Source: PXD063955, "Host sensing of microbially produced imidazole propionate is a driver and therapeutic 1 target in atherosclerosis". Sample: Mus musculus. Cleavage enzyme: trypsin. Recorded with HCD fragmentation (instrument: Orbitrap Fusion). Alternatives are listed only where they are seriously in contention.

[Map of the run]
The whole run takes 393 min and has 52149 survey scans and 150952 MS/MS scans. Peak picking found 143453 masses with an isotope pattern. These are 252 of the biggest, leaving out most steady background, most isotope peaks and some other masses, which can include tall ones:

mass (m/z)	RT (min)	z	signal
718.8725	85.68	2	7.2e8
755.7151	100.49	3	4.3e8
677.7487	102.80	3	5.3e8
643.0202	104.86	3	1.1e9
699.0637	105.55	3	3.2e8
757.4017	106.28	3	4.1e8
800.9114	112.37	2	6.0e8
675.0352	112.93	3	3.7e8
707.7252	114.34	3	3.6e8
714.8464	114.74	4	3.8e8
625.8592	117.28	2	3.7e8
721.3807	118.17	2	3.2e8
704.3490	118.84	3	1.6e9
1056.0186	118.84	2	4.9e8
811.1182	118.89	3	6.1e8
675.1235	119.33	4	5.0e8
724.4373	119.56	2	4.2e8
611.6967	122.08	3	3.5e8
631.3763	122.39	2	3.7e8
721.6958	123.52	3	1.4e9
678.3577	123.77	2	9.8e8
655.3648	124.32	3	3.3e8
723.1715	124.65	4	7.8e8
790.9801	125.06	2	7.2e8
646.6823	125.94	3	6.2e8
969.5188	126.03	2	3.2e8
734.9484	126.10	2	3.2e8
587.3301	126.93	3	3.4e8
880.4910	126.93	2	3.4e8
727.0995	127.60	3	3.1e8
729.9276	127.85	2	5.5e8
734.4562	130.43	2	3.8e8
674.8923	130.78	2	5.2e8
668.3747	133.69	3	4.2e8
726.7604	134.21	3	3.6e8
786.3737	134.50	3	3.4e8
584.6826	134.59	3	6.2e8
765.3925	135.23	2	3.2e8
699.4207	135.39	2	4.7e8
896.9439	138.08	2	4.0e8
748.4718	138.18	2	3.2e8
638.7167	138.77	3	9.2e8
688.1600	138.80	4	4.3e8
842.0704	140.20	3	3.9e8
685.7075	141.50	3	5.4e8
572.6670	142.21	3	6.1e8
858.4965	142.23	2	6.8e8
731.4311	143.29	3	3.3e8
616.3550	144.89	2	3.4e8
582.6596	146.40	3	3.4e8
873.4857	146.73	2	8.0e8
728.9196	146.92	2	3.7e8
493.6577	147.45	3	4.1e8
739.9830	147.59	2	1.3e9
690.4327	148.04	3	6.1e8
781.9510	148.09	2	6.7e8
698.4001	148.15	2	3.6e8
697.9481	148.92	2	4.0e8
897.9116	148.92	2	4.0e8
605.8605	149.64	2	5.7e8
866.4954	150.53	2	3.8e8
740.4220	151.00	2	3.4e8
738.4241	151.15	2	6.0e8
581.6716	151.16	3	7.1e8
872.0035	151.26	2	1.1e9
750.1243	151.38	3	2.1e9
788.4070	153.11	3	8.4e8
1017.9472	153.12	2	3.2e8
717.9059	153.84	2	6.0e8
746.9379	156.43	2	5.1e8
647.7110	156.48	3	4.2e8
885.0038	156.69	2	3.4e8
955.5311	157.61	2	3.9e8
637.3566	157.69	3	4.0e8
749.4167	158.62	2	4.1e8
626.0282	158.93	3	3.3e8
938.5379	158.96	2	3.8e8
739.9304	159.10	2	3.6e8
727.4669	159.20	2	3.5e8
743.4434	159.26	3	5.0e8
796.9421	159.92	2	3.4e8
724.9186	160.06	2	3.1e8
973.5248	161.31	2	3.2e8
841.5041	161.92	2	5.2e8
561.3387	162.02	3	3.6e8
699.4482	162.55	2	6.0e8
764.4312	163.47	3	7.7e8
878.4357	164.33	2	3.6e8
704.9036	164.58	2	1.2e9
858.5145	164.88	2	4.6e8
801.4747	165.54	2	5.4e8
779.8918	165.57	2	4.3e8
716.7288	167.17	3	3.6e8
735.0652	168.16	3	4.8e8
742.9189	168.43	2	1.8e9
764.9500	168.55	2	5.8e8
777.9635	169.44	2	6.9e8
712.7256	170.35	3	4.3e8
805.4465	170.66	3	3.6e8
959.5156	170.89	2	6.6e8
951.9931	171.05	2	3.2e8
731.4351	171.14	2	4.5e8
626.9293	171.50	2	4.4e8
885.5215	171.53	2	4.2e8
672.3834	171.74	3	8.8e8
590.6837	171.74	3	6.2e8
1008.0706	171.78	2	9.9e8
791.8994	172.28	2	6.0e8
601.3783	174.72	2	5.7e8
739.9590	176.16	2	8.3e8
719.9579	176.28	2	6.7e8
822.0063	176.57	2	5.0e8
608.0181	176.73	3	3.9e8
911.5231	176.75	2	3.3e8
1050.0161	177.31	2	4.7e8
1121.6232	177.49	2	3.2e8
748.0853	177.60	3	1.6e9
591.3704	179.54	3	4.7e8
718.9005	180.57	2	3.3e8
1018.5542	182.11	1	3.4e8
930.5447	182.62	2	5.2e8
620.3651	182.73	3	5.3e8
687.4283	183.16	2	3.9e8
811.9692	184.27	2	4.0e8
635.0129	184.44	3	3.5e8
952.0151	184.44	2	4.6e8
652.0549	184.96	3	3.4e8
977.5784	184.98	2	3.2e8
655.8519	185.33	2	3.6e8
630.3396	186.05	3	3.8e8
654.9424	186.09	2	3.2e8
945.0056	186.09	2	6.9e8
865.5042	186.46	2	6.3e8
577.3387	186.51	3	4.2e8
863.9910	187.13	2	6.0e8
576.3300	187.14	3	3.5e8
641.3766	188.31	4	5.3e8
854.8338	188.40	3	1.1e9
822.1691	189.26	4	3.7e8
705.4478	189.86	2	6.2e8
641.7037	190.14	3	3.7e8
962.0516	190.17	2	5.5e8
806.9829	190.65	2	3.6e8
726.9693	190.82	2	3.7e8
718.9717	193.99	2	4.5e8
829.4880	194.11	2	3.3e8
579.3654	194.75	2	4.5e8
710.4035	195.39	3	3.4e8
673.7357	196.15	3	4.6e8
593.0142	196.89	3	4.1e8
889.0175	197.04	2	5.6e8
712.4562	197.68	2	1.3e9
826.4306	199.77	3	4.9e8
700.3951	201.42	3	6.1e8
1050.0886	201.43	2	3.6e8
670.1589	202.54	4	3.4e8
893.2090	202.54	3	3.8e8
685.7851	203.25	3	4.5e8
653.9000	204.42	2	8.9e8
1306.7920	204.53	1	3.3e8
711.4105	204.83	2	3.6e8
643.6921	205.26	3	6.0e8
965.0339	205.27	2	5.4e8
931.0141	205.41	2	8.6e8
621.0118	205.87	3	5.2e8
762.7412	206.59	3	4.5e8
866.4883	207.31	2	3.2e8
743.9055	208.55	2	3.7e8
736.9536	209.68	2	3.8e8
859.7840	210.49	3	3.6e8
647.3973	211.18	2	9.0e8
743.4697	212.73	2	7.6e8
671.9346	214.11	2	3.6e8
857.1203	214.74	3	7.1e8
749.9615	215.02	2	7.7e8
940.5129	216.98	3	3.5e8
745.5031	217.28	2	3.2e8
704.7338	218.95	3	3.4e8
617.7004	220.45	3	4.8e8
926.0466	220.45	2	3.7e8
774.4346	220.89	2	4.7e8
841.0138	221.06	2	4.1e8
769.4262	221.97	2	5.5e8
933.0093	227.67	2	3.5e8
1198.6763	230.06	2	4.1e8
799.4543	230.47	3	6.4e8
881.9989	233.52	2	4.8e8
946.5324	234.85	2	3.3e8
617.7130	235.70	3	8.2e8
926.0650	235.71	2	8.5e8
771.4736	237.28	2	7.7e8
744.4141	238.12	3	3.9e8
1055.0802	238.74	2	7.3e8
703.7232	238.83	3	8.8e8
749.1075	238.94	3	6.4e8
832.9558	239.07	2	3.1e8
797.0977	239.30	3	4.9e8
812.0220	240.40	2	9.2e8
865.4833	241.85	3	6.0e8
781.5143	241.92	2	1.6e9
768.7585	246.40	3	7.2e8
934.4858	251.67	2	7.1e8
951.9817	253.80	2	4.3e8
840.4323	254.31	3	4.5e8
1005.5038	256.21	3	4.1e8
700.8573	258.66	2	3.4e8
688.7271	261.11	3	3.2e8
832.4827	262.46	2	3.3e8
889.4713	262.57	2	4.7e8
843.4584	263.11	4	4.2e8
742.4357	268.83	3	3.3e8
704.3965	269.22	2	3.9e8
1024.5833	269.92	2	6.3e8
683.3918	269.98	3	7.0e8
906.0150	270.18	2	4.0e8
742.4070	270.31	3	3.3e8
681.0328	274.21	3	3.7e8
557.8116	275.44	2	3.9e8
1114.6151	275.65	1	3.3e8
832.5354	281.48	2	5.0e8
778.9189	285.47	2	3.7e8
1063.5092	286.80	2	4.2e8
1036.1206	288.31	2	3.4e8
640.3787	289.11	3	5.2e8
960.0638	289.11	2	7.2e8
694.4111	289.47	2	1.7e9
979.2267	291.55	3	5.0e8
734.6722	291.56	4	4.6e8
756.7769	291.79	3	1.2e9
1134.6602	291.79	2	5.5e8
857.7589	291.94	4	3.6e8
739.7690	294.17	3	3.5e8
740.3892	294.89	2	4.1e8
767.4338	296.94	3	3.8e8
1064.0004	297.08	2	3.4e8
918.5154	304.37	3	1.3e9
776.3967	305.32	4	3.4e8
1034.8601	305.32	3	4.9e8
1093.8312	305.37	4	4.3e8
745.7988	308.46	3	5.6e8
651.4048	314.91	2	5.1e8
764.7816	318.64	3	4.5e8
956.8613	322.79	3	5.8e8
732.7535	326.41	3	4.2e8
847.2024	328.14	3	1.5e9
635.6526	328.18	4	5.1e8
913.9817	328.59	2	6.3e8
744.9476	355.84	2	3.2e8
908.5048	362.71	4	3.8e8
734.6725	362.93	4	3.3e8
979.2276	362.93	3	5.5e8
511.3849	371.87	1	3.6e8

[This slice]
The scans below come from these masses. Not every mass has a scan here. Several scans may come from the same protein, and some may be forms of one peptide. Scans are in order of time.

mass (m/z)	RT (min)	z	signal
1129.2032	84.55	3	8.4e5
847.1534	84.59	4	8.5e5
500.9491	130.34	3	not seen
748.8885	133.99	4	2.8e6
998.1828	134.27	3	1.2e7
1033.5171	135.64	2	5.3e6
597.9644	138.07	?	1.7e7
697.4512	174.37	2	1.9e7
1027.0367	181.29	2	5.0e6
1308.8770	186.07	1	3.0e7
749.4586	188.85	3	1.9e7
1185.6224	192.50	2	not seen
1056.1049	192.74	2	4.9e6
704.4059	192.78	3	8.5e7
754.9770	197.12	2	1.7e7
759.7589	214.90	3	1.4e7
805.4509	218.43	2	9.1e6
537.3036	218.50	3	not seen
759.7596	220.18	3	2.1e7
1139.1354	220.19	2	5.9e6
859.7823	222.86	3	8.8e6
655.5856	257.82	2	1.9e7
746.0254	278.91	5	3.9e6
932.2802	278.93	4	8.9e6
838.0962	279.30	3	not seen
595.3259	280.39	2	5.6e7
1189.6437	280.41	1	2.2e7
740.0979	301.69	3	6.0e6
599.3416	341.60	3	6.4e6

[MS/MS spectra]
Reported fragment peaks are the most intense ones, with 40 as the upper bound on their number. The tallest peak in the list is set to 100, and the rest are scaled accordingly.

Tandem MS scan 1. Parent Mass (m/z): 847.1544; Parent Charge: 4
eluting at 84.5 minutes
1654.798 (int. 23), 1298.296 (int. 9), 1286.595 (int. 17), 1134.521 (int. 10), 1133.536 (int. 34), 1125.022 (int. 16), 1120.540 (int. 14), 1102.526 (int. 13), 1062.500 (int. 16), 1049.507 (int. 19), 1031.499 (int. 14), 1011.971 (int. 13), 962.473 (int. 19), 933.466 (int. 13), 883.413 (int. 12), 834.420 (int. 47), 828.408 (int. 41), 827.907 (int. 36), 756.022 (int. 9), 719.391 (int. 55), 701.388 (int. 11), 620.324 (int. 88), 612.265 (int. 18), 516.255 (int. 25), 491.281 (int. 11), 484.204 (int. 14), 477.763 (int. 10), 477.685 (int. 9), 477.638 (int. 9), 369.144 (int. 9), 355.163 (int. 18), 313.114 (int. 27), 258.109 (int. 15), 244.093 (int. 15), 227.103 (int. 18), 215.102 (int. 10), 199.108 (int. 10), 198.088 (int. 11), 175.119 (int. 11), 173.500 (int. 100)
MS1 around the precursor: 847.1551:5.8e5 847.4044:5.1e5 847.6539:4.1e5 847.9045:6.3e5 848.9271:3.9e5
Leading candidate: (+304.21)-GEEVDQSAPEQEQPATVSHEEEQASTIR (90%)
Source protein: Band 4.1-like protein 3 (Epb41l3, Q9WV92)
Fragment annotation: 175.119 -> y1 | 199.108 -> internal PE-CO | 215.102 -> internal VD | 227.103 -> internal PE | 244.093 -> internal DQ | 258.109 -> internal EQ | 355.163 -> internal PEQ | 484.204 -> internal PEQE | 491.281 -> b2 | 612.265 -> internal PEQEQ | 620.324 -> b3 | 701.388 -> b4-H2O | 719.391 -> b4 | 756.022 -> y20³⁺ | 827.907 -> y15²⁺ | 828.408 -> y15²⁺ iso1 | 834.420 -> b5 | 883.413 -> y16-NH3²⁺ | 933.466 -> y8 | 962.473 -> b6 | 1011.971 -> y18-NH3²⁺ | 1031.499 -> b7-H2O | 1049.507 -> b7 | 1062.500 -> y9 | 1102.526 -> b8-H2O | 1120.540 -> b8 | 1125.022 -> y20-NH3²⁺ | 1133.536 -> y20²⁺ | 1286.595 -> y11 | 1654.798 -> y15

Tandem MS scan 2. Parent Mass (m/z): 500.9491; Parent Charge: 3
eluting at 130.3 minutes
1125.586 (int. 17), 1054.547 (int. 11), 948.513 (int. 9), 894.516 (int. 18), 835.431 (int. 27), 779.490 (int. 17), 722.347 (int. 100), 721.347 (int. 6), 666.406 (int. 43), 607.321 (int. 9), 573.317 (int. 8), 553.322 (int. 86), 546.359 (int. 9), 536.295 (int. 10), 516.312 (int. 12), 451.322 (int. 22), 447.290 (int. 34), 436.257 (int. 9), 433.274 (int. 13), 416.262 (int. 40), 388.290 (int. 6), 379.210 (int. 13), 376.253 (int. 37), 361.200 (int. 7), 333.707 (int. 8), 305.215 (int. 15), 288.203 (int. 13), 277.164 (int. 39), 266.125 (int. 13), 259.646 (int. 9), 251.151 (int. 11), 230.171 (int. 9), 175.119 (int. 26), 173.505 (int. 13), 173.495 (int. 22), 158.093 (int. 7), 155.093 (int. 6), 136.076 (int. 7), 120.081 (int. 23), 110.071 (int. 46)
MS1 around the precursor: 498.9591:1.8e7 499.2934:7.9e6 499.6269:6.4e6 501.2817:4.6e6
Leading candidate: (+304.21)-AAC(+57.02)DLLHQLR (99%)
Source protein: Adenine phosphoribosyltransferase (Aprt, P08030)
Fragment annotation: 110.071 -> H immonium | 158.093 -> y1-NH3 | 175.119 -> y1 | 251.151 -> internal LH | 266.125 -> internal HQ | 277.164 -> y4²⁺ | 288.203 -> y2 | 305.215 -> whole tag | 333.707 -> y5²⁺ | 376.253 -> b1 | 379.210 -> internal LHQ | 416.262 -> y3 | 447.290 -> b2 | 536.295 -> y4-NH3 | 553.322 -> y4 | 607.321 -> b3 | 666.406 -> y5 | 722.347 -> b4 | 779.490 -> y6 | 835.431 -> b5 | 894.516 -> y7 | 948.513 -> b6 | 1054.547 -> y8 | 1125.586 -> y9

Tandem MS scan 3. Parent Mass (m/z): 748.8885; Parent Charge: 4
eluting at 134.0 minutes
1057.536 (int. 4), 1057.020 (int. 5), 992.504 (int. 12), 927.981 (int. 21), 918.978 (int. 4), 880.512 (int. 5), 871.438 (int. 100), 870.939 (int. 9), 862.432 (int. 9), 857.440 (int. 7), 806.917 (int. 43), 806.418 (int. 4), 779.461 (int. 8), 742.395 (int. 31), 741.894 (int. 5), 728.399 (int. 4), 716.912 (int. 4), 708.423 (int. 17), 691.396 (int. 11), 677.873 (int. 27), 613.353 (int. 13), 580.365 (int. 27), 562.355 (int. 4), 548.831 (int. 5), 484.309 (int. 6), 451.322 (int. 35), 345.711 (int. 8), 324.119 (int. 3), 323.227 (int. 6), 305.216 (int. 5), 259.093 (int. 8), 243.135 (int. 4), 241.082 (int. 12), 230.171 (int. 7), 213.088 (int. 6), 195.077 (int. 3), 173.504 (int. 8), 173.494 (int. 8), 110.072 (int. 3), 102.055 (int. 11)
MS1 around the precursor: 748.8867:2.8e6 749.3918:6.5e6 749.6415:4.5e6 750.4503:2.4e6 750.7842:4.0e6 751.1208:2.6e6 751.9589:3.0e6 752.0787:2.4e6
Leading candidate: (+304.21)-K(+304.21)TEEEEEEELEETAQEK(+304.21) (99%)
Source protein: U3 small nucleolar RNA-interacting protein 2 (Rrp9, Q91WM3)
Fragment annotation: 102.055 -> E immonium | 241.082 -> internal EE-H2O | 243.135 -> internal EL | 259.093 -> internal EE | 305.216 -> whole tag | 345.711 -> y3-H2O²⁺ | 451.322 -> y1 | 484.309 -> b3²⁺ | 548.831 -> b4²⁺ | 562.355 -> y2-H2O | 580.365 -> y2 | 613.353 -> b5²⁺ | 677.873 -> b6²⁺ | 691.396 -> y3-NH3 | 708.423 -> y3 | 742.395 -> b7²⁺ | 779.461 -> y4 | 806.917 -> b8²⁺ | 862.432 -> b9-H2O²⁺ | 871.438 -> b9²⁺ | 880.512 -> y5 | 918.978 -> b10-H2O²⁺ | 927.981 -> b10²⁺ | 992.504 -> b11²⁺ | 1057.020 -> b12²⁺

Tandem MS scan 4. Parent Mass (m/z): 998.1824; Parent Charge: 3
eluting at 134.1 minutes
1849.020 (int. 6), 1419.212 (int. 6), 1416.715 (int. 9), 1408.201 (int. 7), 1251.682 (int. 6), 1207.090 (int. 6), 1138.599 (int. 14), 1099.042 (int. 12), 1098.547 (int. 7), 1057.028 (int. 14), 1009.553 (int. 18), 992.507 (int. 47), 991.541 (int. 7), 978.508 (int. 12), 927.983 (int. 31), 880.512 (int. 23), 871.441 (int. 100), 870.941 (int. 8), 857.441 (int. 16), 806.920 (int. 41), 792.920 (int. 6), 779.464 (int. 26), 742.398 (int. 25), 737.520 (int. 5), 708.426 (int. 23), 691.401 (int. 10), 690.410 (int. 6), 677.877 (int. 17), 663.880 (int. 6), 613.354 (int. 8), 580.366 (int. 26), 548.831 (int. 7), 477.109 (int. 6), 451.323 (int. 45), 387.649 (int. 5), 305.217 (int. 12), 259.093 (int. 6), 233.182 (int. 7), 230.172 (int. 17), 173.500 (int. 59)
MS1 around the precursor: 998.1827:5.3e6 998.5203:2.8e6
Same neutral mass as scan 3, in a different charge state and at about the same time. Recurring here: that scan's b10²⁺, b11²⁺, b12²⁺, y1, y2, y3, y4 and y5.
Leading candidate: (+304.21)-K(+304.21)TEEEEEEELEETAQEK(+304.21) (99%)
Source protein: U3 small nucleolar RNA-interacting protein 2 (Rrp9, Q91WM3)
Fragment annotation: 259.093 -> internal EE | 305.217 -> whole tag | 451.323 -> y1 | 548.831 -> b4²⁺ | 580.366 -> y2 | 613.354 -> b5²⁺ | 677.877 -> b6²⁺ | 690.410 -> y3-H2O | 691.401 -> y3-NH3 | 708.426 -> y3 | 737.520 -> b1 | 742.398 -> b7²⁺ | 779.464 -> y4 | 806.920 -> b8²⁺ | 871.441 -> b9²⁺ | 880.512 -> y5 | 927.983 -> b10²⁺ | 991.541 -> y6-H2O | 992.507 -> b11²⁺ | 1009.553 -> y6 | 1057.028 -> b12²⁺ | 1098.547 -> b13-H2O²⁺ | 1099.042 -> b13-NH3²⁺ | 1138.599 -> y7 | 1207.090 -> b15²⁺ | 1251.682 -> y8

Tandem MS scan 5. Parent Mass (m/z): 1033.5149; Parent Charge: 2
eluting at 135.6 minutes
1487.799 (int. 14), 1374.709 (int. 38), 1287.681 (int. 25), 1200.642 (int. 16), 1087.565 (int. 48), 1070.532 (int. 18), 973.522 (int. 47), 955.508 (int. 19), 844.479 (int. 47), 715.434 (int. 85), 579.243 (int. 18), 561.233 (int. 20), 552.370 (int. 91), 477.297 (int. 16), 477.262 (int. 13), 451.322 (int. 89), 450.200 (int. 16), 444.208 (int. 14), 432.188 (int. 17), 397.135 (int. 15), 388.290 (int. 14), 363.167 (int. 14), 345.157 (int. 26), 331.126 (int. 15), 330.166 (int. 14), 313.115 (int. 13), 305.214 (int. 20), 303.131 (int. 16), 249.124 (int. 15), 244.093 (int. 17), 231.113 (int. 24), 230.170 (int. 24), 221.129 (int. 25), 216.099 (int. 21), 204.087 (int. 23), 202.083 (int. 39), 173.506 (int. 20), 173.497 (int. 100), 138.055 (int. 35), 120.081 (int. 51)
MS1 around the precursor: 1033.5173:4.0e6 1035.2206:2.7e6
Leading candidate: FTNSELSSLNEEYTK(+304.21) (99%)
Source protein: DNA mismatch repair protein Msh2 (Msh2, P43247)
Fragment annotation: 120.081 -> F immonium | 202.083 -> internal NS | 216.099 -> internal TN | 221.129 -> a2 | 231.113 -> b2-H2O | 244.093 -> internal NE | 249.124 -> b2 | 303.131 -> internal TNS | 305.214 -> whole tag | 313.115 -> internal NSE-H2O | 330.166 -> internal SEL | 331.126 -> internal NSE | 345.157 -> b3-H2O | 363.167 -> b3 | 432.188 -> b4-H2O | 444.208 -> internal NSEL | 450.200 -> b4 | 451.322 -> y1 | 552.370 -> y2 | 561.233 -> b5-H2O | 579.243 -> b5 | 715.434 -> y3 | 844.479 -> y4 | 955.508 -> y5-H2O | 973.522 -> y5 | 1070.532 -> y6-NH3 | 1087.565 -> y6 | 1200.642 -> y7 | 1287.681 -> y8 | 1374.709 -> y9 | 1487.799 -> y10

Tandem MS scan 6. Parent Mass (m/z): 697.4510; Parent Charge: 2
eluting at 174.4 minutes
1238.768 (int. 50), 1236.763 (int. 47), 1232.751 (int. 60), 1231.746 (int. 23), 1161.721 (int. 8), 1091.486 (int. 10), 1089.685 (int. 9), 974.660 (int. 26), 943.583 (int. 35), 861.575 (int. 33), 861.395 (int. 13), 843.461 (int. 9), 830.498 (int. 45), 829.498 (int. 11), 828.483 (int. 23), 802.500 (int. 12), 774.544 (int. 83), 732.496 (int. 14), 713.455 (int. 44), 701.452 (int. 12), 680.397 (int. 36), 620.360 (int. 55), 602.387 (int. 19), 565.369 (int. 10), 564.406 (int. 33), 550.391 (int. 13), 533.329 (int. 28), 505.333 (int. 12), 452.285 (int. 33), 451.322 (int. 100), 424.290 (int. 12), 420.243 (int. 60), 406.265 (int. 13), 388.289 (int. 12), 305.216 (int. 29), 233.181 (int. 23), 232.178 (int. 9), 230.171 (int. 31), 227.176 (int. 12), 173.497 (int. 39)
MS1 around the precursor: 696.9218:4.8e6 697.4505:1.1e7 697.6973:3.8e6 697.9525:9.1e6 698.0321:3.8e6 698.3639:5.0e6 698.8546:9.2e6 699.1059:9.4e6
Leading candidate: (+304.21)-DISPLLK(+304.21) (95%)
Source protein: Adenine phosphoribosyltransferase (Aprt, P08030) (or a close relative)
Fragment annotation: 227.176 -> internal LL | 305.216 -> whole tag | 420.243 -> b1 | 451.322 -> y1 | 505.333 -> a2 | 533.329 -> b2 | 564.406 -> y2 | 620.360 -> b3 | 774.544 -> y4 | 802.500 -> a5 | 830.498 -> b5 | 861.575 -> y5 | 943.583 -> b6 | 974.660 -> y6

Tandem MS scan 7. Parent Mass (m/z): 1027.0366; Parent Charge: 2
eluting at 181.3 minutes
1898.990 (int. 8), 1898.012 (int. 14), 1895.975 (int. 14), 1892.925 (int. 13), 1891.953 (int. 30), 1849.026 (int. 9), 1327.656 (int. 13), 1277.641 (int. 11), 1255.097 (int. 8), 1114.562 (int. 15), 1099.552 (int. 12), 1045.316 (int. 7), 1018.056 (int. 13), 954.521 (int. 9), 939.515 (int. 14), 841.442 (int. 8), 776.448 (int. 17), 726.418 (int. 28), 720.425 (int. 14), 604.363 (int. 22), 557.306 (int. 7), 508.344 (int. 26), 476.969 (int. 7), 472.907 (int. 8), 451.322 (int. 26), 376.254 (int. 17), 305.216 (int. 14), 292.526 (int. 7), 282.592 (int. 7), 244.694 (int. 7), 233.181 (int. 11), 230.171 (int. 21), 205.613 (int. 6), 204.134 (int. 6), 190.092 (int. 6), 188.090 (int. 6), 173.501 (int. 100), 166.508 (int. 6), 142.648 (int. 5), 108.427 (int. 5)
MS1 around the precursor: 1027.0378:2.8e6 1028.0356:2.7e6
Leading candidate: (+304.21)-GLETAYC(+57.02)IDSMGK(+304.21) (99%)
Source protein: N-acetylgalactosaminyltransferase 7 (Galnt7, Q80VA0)
Fragment annotation: 305.216 -> whole tag | 451.322 -> y1 | 508.344 -> y2 | 604.363 -> b3 | 726.418 -> y4 | 776.448 -> b5 | 841.442 -> y5 | 939.515 -> b6 | 954.521 -> y6 | 1099.552 -> b7 | 1114.562 -> y7 | 1277.641 -> y8 | 1327.656 -> b9

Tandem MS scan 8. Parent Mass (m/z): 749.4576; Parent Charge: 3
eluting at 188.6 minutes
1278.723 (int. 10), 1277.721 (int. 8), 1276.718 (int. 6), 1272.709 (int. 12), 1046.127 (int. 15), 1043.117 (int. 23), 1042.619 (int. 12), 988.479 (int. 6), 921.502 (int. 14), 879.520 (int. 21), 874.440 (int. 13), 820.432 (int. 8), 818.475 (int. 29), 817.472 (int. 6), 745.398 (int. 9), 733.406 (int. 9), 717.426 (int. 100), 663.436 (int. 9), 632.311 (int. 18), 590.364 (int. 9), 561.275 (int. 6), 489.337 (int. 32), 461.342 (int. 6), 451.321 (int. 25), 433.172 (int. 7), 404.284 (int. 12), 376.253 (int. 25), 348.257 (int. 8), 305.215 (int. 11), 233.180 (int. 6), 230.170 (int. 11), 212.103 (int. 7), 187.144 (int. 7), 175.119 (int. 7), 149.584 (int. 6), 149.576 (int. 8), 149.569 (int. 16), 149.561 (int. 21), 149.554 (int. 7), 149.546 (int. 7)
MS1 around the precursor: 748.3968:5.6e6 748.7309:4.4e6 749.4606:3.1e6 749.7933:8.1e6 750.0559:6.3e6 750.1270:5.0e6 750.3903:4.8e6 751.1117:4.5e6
Leading candidate: (+304.21)-ALPYGDISELK(+304.21)K(+304.21) (90%)
Source protein: N-acetylgalactosaminyltransferase 7 (Galnt7, Q80VA0)
Fragment annotation: 305.215 -> whole tag | 348.257 -> a1 | 376.253 -> b1 | 433.172 -> internal PYGD | 451.321 -> y1 | 461.342 -> a2 | 489.337 -> b2 | 663.436 -> y6²⁺ | 879.520 -> y10²⁺ | 921.502 -> b6
Further peaks fit a co-eluting peptide: (+304.21)-VWLDPNETNEIANANSR (3+, m/z 749.72): 175.119 -> y1 | 561.275 -> y5 | 590.364 -> b2 | 632.311 -> y6 | 745.398 -> y7 | 818.475 -> b4 | 874.440 -> y8 | 988.479 -> y9

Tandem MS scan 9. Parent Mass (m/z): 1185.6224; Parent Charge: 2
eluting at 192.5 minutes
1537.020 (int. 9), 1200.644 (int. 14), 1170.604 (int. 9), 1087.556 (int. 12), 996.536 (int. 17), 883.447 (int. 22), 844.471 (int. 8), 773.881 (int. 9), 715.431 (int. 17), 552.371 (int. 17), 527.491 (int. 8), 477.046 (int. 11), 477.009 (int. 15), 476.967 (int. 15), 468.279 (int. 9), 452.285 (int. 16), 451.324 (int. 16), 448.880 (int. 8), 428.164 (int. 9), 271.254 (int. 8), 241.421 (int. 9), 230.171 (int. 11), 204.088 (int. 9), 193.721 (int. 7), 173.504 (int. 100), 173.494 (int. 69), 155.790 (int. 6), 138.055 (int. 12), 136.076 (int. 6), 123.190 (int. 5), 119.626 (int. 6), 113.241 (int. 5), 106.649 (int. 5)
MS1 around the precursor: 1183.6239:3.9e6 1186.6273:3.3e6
Relative to scan 5, this peptide measures about 304.22 Da heavier. Recurring here: scan 5's y1, y2, y3, y4, y6 and y7. Moved by the same mass: that scan's b5 to 883.447.
Leading candidate: (+304.21)-FTNSELSSLNEEYTK(+304.21) (99%)
Source protein: DNA mismatch repair protein Msh2 (Msh2, P43247)
Fragment annotation: 136.076 -> Y immonium | 451.324 -> y1 | 452.285 -> b1 | 552.371 -> y2 | 715.431 -> y3 | 844.471 -> y4 | 883.447 -> b5 | 996.536 -> b6 | 1087.556 -> y6 | 1170.604 -> b8 | 1200.644 -> y7

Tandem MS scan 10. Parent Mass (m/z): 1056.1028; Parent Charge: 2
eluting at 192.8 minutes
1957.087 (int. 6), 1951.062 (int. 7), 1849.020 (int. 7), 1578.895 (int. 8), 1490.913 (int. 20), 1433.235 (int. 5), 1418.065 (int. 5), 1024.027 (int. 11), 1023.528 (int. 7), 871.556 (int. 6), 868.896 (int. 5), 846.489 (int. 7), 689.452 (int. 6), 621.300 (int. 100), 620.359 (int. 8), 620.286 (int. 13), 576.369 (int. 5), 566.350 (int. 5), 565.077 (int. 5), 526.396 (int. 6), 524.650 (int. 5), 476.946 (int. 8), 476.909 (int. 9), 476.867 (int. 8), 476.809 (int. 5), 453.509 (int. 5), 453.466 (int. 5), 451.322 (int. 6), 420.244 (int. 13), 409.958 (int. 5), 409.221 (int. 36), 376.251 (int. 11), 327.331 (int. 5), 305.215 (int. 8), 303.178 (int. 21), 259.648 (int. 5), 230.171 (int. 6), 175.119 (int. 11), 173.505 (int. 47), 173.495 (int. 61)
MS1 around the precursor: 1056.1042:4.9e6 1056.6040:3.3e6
Against scan 6, the neutral mass is about 717.30 Da heavier. Shared peaks include scan 6's b1 and b3. Moved by the same mass: that scan's y5 to 1578.895 (y11 here).
Leading candidate: (+304.21)-DISPLLK(+304.21)DPDSFR (99%)
Source protein: Adenine phosphoribosyltransferase (Aprt, P08030)
Fragment annotation: 175.119 -> y1 | 305.215 -> whole tag | 409.221 -> y3 | 420.244 -> b1 | 620.359 -> b3 | 621.300 -> y5 | 846.489 -> y12²⁺ | 871.556 -> internal PLLK(+304.21)D | 1490.913 -> b8 | 1578.895 -> y11

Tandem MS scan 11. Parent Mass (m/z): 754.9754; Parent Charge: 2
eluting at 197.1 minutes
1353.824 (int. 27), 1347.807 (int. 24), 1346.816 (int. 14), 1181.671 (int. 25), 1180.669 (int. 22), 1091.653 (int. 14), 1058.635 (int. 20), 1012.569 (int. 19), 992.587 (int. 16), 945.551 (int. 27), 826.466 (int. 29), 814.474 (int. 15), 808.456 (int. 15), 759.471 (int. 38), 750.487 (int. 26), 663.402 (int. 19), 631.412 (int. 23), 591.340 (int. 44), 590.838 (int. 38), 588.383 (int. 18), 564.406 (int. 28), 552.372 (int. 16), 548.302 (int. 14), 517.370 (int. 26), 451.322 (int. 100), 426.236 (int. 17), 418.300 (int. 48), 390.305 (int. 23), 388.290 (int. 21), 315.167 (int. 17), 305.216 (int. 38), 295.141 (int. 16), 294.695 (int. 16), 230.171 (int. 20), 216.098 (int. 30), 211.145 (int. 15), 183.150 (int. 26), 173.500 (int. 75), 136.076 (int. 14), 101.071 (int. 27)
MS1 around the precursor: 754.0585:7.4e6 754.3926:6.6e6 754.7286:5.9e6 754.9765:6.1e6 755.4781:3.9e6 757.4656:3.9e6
Leading candidate: (+304.21)-LVNQWIK(+304.21) (99%)
Source protein: DNA mismatch repair protein Msh2 (Msh2, P43247)
Fragment annotation: 101.071 -> Q immonium | 305.216 -> whole tag | 390.305 -> a1 | 418.300 -> b1 | 451.322 -> y1 | 517.370 -> b2 | 564.406 -> y2 | 631.412 -> b3 | 750.487 -> y3 | 759.471 -> b4 | 945.551 -> b5 | 992.587 -> y5 | 1058.635 -> b6 | 1091.653 -> y6

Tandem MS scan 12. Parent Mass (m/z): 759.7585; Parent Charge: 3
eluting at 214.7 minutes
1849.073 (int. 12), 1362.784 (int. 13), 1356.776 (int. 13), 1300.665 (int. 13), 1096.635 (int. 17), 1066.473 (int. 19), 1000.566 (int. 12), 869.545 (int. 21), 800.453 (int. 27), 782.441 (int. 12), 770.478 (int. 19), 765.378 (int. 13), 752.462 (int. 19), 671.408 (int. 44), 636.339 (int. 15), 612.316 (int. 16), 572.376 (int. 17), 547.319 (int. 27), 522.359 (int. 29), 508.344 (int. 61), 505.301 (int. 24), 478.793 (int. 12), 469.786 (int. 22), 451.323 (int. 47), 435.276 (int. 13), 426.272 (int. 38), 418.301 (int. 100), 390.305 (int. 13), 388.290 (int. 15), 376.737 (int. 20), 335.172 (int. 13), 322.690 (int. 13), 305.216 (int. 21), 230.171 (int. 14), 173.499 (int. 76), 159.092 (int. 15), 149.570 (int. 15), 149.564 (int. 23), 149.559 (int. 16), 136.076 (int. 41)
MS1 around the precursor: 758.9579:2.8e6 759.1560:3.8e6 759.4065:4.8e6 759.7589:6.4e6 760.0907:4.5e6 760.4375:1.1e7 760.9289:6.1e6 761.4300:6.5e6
Leading candidate: (+304.21)-LPGPTVSASYSLEYGK(+304.21) (99%)
Source protein: Adenine phosphoribosyltransferase (Aprt, P08030)
Fragment annotation: 136.076 -> Y immonium | 305.216 -> whole tag | 390.305 -> a1 | 418.301 -> b1 | 451.323 -> y1 | 508.344 -> y2 | 572.376 -> b3 | 671.408 -> y3 | 752.462 -> b5-H2O | 770.478 -> b5 | 782.441 -> y4-H2O | 800.453 -> y4 | 869.545 -> b6 | 1000.566 -> y6 | 1096.635 -> b9-H2O

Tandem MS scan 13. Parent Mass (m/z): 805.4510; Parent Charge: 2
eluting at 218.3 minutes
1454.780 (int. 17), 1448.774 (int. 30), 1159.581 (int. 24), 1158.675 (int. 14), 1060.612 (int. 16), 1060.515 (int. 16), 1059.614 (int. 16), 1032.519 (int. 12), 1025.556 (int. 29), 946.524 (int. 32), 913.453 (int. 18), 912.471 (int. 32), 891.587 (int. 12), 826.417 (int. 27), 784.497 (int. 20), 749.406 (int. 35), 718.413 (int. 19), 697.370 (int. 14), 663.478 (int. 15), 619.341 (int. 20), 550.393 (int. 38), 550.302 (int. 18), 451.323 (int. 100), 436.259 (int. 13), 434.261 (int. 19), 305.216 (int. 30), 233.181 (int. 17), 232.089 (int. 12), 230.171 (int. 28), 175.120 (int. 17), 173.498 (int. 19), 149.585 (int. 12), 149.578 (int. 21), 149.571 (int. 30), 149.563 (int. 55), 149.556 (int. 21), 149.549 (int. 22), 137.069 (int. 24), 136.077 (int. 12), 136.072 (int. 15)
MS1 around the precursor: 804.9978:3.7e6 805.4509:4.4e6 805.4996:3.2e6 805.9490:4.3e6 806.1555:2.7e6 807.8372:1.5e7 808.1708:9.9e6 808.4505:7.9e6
Leading candidate: (+304.21)-MNFESFVK(+304.21) (99%)
Source protein: DNA mismatch repair protein Msh2 (Msh2, P43247)
Fragment annotation: 305.216 -> whole tag | 436.259 -> b1 | 451.323 -> y1 | 550.302 -> b2 | 550.393 -> y2 | 697.370 -> b3 | 784.497 -> y4 | 826.417 -> b4 | 913.453 -> b5 | 1032.519 -> a6 | 1060.515 -> b6 | 1060.612 -> y6 | 1159.581 -> b7

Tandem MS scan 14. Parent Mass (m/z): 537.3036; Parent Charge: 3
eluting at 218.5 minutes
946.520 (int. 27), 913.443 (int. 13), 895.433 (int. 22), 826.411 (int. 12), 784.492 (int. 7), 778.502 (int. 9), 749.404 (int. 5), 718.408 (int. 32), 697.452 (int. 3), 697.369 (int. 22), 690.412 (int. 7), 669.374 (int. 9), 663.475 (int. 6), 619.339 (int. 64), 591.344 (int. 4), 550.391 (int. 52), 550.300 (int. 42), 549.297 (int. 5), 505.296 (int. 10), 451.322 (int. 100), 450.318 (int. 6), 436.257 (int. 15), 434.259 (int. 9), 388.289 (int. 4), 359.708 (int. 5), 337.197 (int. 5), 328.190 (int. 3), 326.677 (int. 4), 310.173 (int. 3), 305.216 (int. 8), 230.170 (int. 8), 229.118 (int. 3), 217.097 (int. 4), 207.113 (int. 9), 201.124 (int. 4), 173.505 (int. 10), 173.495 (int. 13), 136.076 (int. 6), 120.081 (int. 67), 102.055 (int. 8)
Same neutral mass as scan 13, at another charge and at about the same time. Recurring here: scan 13's b1, b2, b3, b4, b5, y1, y2 and y4.
Leading candidate: (+304.21)-MNFESFVK(+304.21) (99%)
Source protein: DNA mismatch repair protein Msh2 (Msh2, P43247)
Fragment annotation: 102.055 -> E immonium | 120.081 -> F immonium | 305.216 -> whole tag | 436.257 -> b1 | 451.322 -> y1 | 550.300 -> b2 | 550.391 -> y2 | 669.374 -> a3 | 697.369 -> b3 | 784.492 -> y4 | 826.411 -> b4 | 895.433 -> b5-H2O | 913.443 -> b5

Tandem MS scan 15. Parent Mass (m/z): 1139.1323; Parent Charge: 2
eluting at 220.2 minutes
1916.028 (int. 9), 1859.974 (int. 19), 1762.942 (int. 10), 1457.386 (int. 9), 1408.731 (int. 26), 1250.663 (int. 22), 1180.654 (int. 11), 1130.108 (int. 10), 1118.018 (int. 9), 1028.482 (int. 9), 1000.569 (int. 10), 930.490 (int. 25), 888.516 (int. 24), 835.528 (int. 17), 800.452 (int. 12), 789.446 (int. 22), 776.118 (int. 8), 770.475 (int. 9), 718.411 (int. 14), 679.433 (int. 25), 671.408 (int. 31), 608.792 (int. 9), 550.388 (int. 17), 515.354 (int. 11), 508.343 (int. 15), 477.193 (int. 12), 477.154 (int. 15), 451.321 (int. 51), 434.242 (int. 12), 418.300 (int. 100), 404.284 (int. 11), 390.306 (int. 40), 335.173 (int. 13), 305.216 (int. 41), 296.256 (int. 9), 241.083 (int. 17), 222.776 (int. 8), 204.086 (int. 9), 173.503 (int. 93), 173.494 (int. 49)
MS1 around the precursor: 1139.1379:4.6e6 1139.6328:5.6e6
The same neutral mass as scan 12, in a different charge state, but 6 min later. The peaks in common include scan 12's b1, b5, y1, y2, y3, y4 and y6.
Leading candidate: (+304.21)-LPGPTVSASYSLEYGK(+304.21) (99%)
Source protein: Adenine phosphoribosyltransferase (Aprt, P08030)
Fragment annotation: 305.216 -> whole tag | 390.306 -> a1 | 418.300 -> b1 | 451.321 -> y1 | 508.343 -> y2 | 515.354 -> b2 | 671.408 -> y3 | 770.475 -> b5 | 800.452 -> y4 | 930.490 -> y15²⁺ | 1000.569 -> y6 | 1250.663 -> y8 | 1408.731 -> y10 | 1859.974 -> y15

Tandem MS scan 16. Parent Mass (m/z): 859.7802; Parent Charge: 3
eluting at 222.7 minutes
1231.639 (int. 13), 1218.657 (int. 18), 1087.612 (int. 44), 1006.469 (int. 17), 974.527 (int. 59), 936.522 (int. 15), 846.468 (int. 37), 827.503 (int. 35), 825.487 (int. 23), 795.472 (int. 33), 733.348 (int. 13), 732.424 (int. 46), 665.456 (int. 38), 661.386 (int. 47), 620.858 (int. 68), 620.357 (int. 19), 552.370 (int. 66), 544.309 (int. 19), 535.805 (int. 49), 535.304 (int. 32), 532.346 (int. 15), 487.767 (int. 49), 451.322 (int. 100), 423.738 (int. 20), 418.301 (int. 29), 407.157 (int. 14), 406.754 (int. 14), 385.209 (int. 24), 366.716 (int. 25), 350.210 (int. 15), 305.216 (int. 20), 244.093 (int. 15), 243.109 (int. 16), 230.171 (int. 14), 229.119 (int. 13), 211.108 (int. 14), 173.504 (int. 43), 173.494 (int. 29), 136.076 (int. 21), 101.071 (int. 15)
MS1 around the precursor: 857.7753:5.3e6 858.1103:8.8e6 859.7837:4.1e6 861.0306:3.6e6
Leading candidate: (+304.21)-INEANQLMQYDQC(+57.02)LTK(+304.21) (99%)
Source protein: N-acetylgalactosaminyltransferase 7 (Galnt7, Q80VA0)
Fragment annotation: 101.071 -> Q immonium | 136.076 -> Y immonium | 243.109 -> internal NQ | 244.093 -> internal NE | 305.216 -> whole tag | 407.157 -> internal QYD | 418.301 -> b1 | 451.322 -> y1 | 532.346 -> b2 | 552.370 -> y2 | 661.386 -> b3 | 665.456 -> y3 | 732.424 -> b4 | 825.487 -> y4 | 846.468 -> b5 | 936.522 -> y5-NH3 | 974.527 -> b6 | 1087.612 -> b7 | 1218.657 -> b8 | 1231.639 -> y7

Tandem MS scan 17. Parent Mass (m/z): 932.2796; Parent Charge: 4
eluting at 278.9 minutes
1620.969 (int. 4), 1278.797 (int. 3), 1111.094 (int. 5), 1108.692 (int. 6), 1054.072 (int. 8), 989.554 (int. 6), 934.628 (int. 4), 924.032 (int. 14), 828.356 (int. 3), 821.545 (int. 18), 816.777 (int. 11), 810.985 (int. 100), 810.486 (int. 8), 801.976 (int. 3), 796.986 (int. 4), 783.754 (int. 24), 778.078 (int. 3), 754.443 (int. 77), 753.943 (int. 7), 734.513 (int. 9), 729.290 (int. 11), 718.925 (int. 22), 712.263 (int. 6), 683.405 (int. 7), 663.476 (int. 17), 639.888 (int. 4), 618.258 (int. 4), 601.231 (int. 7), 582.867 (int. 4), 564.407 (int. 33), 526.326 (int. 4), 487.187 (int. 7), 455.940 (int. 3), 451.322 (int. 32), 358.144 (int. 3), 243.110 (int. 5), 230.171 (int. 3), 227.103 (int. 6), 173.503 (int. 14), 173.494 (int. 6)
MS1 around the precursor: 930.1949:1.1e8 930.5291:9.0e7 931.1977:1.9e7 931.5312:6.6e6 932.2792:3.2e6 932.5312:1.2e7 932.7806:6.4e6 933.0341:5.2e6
Leading candidate: (+304.21)-K(+304.21)GEQINSAALPEMENQVAVSSLSAVIK(+304.21) (99%)
Source protein: DNA mismatch repair protein Msh2 (Msh2, P43247)
Fragment annotation: 227.103 -> internal PE | 243.110 -> internal NQ | 358.144 -> internal PEM | 451.322 -> y1 | 487.187 -> internal PEME | 526.326 -> b4²⁺ | 564.407 -> y2 | 582.867 -> b5²⁺ | 601.231 -> internal PEMEN | 639.888 -> b6²⁺ | 663.476 -> y3 | 683.405 -> b7²⁺ | 718.925 -> b8²⁺ | 729.290 -> internal PEMENQ | 734.513 -> y4 | 754.443 -> b9²⁺ | 801.976 -> b10-H2O²⁺ | 810.486 -> y13²⁺ | 810.985 -> b10²⁺ | 821.545 -> y5 | 924.032 -> b12²⁺ | 934.628 -> y6 | 989.554 -> b13²⁺ | 1054.072 -> b14²⁺ | 1108.692 -> y8 | 1111.094 -> b15²⁺ | 1278.797 -> y10 | 1620.969 -> b10

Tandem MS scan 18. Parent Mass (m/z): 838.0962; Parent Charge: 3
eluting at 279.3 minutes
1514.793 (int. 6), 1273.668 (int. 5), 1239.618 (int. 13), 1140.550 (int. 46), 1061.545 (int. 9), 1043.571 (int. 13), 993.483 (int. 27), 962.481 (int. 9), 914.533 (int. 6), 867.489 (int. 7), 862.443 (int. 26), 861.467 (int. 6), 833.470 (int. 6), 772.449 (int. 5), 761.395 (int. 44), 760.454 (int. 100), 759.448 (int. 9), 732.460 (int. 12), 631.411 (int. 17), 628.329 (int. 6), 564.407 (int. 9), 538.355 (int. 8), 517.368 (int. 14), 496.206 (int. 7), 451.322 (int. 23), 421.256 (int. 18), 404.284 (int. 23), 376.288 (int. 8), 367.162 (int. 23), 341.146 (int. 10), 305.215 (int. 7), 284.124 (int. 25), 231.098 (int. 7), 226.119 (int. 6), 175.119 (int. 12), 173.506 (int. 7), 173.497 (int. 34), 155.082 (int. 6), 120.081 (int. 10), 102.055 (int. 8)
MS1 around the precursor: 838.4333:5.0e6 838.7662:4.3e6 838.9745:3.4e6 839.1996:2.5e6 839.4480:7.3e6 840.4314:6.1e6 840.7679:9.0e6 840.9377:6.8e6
Leading candidate: (+304.21)-VINEPGETEVFMTPQDFVR (99%)
Source protein: Calcium uptake protein 1, mitochondrial (Micu1, Q8VCX5)
Fragment annotation: 102.055 -> E immonium | 120.081 -> F immonium | 155.082 -> internal PG | 175.119 -> y1 | 226.119 -> internal PQ | 231.098 -> internal ET | 284.124 -> internal EPG | 305.215 -> whole tag | 341.146 -> internal NEP | 376.288 -> a1 | 404.284 -> b1 | 421.256 -> y3 | 517.368 -> b2 | 631.411 -> b3 | 732.460 -> a4 | 760.454 -> b4 | 761.395 -> y6 | 862.443 -> y7 | 914.533 -> b6 | 993.483 -> y8 | 1043.571 -> b7 | 1140.550 -> y9 | 1239.618 -> y10 | 1273.668 -> b9

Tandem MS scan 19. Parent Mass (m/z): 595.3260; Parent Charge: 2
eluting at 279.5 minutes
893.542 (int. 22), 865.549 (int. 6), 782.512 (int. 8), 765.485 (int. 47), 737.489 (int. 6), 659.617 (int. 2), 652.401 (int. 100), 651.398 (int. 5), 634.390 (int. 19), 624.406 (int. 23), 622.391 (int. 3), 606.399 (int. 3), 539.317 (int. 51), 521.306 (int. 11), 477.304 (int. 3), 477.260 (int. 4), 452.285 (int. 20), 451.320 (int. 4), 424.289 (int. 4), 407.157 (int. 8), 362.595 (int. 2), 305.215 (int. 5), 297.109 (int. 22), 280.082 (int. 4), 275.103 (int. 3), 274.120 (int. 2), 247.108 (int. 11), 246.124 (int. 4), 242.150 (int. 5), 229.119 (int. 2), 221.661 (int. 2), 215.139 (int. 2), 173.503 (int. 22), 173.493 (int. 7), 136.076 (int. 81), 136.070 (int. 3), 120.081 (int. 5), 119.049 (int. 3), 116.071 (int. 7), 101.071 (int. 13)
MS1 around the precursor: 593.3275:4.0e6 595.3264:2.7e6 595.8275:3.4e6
Leading candidate: (+304.21)-FSLLQYD (95%)
Source protein: Adenine phosphoribosyltransferase (Aprt, P08030)
Fragment annotation: 101.071 -> Q immonium | 120.081 -> F immonium | 136.076 -> Y immonium | 242.150 -> internal LQ | 297.109 -> y2 | 305.215 -> whole tag | 407.157 -> y3-H2O | 424.289 -> a1 | 452.285 -> b1 | 521.306 -> b2-H2O | 539.317 -> b2 | 624.406 -> a3 | 634.390 -> b3-H2O | 652.401 -> b3 | 737.489 -> a4 | 765.485 -> b4 | 865.549 -> a5 | 893.542 -> b5

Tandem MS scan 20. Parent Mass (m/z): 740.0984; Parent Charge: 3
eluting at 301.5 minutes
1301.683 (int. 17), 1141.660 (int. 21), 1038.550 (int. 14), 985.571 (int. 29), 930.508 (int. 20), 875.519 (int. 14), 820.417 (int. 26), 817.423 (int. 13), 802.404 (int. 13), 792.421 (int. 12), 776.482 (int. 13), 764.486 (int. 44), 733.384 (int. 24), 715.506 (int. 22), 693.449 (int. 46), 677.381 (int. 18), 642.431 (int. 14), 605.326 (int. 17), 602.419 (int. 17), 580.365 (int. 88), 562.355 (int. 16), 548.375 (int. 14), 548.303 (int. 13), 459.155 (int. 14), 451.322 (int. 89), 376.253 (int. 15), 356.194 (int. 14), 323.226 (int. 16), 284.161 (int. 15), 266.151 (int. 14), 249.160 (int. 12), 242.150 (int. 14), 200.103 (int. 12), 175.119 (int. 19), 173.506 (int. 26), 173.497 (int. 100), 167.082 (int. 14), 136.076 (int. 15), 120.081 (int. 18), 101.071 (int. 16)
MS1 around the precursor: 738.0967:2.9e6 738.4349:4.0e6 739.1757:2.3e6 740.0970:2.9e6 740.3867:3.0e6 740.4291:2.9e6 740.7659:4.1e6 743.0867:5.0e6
Leading candidate: LYQGINQLPSVIQALEK(+304.21) (90%)
Source protein: DNA mismatch repair protein Msh2 (Msh2, P43247)
Fragment annotation: 101.071 -> Q immonium | 136.076 -> Y immonium | 249.160 -> a2 | 266.151 -> internal PSV-H2O | 284.161 -> internal PSV | 356.194 -> internal INQ | 451.322 -> y1 | 562.355 -> y2-H2O | 580.365 -> y2 | 693.449 -> y3 | 764.486 -> y4 | 817.423 -> b7 | 875.519 -> y5-NH3 | 930.508 -> b8

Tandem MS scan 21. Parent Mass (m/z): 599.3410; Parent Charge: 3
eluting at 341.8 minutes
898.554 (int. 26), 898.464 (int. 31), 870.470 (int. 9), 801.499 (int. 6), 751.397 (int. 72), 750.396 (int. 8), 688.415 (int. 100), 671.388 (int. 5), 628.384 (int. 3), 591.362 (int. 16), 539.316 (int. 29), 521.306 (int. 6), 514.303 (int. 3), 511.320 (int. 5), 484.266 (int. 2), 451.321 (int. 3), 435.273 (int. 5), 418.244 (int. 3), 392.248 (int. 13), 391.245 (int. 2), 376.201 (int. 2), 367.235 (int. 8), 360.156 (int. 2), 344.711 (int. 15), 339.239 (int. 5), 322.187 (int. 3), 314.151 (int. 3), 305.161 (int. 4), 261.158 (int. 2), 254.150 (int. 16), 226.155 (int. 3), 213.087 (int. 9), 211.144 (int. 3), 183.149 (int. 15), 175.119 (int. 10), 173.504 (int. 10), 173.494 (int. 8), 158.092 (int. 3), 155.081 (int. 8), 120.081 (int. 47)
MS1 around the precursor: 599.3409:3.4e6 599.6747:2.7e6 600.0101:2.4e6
Leading candidate: (+304.21)-SFPDFPIPGVLFR (99%)
Source protein: Adenine phosphoribosyltransferase (Aprt, P08030)
Fragment annotation: 120.081 -> F immonium | 155.081 -> internal PG | 158.092 -> y1-NH3 | 175.119 -> y1 | 183.149 -> internal PI-CO | 211.144 -> internal PI | 213.087 -> internal PD | 254.150 -> internal PGV | 261.158 -> internal LF | 305.161 -> y2-NH3 | 322.187 -> y2 | 344.711 -> y6²⁺ | 360.156 -> internal FPD | 367.235 -> internal IPGV | 392.248 -> b1 | 418.244 -> y3-NH3 | 435.273 -> y3 | 511.320 -> a2 | 514.303 -> internal PGVLF | 521.306 -> b2-H2O | 539.316 -> b2 | 591.362 -> y5 | 671.388 -> y6-NH3 | 688.415 -> y6 | 751.397 -> b4 | 801.499 -> y7 | 870.470 -> a5 | 898.464 -> b5 | 898.554 -> y8

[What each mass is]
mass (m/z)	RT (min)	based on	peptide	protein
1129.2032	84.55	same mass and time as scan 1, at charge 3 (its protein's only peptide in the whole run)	(+304.21)-GEEVDQSAPEQEQPATVSHEEEQASTIR	Epb41l3 (rests on one peptide)
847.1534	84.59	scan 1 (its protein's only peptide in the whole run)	(+304.21)-GEEVDQSAPEQEQPATVSHEEEQASTIR	Epb41l3 (rests on one peptide)
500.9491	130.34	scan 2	(+304.21)-AAC(+57.02)DLLHQLR	Aprt
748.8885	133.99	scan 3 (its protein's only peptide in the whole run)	(+304.21)-K(+304.21)TEEEEEEELEETAQEK(+304.21)	Rrp9 (rests on one peptide)
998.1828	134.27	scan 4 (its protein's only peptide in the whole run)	(+304.21)-K(+304.21)TEEEEEEELEETAQEK(+304.21)	Rrp9 (rests on one peptide)
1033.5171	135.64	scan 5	FTNSELSSLNEEYTK(+304.21)	Msh2
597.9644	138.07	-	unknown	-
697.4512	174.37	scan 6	(+304.21)-DISPLLK(+304.21)	Aprt (or a close relative)
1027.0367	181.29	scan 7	(+304.21)-GLETAYC(+57.02)IDSMGK(+304.21)	Galnt7
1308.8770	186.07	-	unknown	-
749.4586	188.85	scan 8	(+304.21)-ALPYGDISELK(+304.21)K(+304.21)	Galnt7
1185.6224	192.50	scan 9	(+304.21)-FTNSELSSLNEEYTK(+304.21)	Msh2
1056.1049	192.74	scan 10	(+304.21)-DISPLLK(+304.21)DPDSFR	Aprt
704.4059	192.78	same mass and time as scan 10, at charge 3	(+304.21)-DISPLLK(+304.21)DPDSFR	Aprt
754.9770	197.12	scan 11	(+304.21)-LVNQWIK(+304.21)	Msh2
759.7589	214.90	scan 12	(+304.21)-LPGPTVSASYSLEYGK(+304.21)	Aprt
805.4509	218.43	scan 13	(+304.21)-MNFESFVK(+304.21)	Msh2
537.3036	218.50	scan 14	(+304.21)-MNFESFVK(+304.21)	Msh2
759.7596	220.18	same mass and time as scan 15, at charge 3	(+304.21)-LPGPTVSASYSLEYGK(+304.21)	Aprt
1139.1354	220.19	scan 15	(+304.21)-LPGPTVSASYSLEYGK(+304.21)	Aprt
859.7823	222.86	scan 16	(+304.21)-INEANQLMQYDQC(+57.02)LTK(+304.21)	Galnt7
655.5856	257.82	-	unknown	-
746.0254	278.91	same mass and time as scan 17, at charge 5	(+304.21)-K(+304.21)GEQINSAALPEMENQVAVSSLSAVIK(+304.21)	Msh2
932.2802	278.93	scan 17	(+304.21)-K(+304.21)GEQINSAALPEMENQVAVSSLSAVIK(+304.21)	Msh2
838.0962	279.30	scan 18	(+304.21)-VINEPGETEVFMTPQDFVR	Micu1
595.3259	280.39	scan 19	(+304.21)-FSLLQYD	Aprt
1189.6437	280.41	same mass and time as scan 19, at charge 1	(+304.21)-FSLLQYD	Aprt
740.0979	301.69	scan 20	LYQGINQLPSVIQALEK(+304.21)	Msh2
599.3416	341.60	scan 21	(+304.21)-SFPDFPIPGVLFR	Aprt

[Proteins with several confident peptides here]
- Scans 2, 6, 10, 12, 15, 19 and 21: 6 peptides of Adenine phosphoribosyltransferase (Aprt, P08030). These scans cover residues 15-40, 92-107, 138-147 and 174-180 of its 180 residues. 1 of the peptides could also come from a close relative.
- Scans 5, 9, 11, 13, 14, 17 and 20: 5 peptides of DNA mismatch repair protein Msh2 (Msh2, P43247). These scans cover residues 83-90, 249-275, 341-347, 407-423 and 551-565 of its 935 residues.
- Scans 7, 8 and 16: 3 peptides of N-acetylgalactosaminyltransferase 7 (Galnt7, Q80VA0). These scans cover residues 489-500, 539-551 and 573-588 of its 657 residues.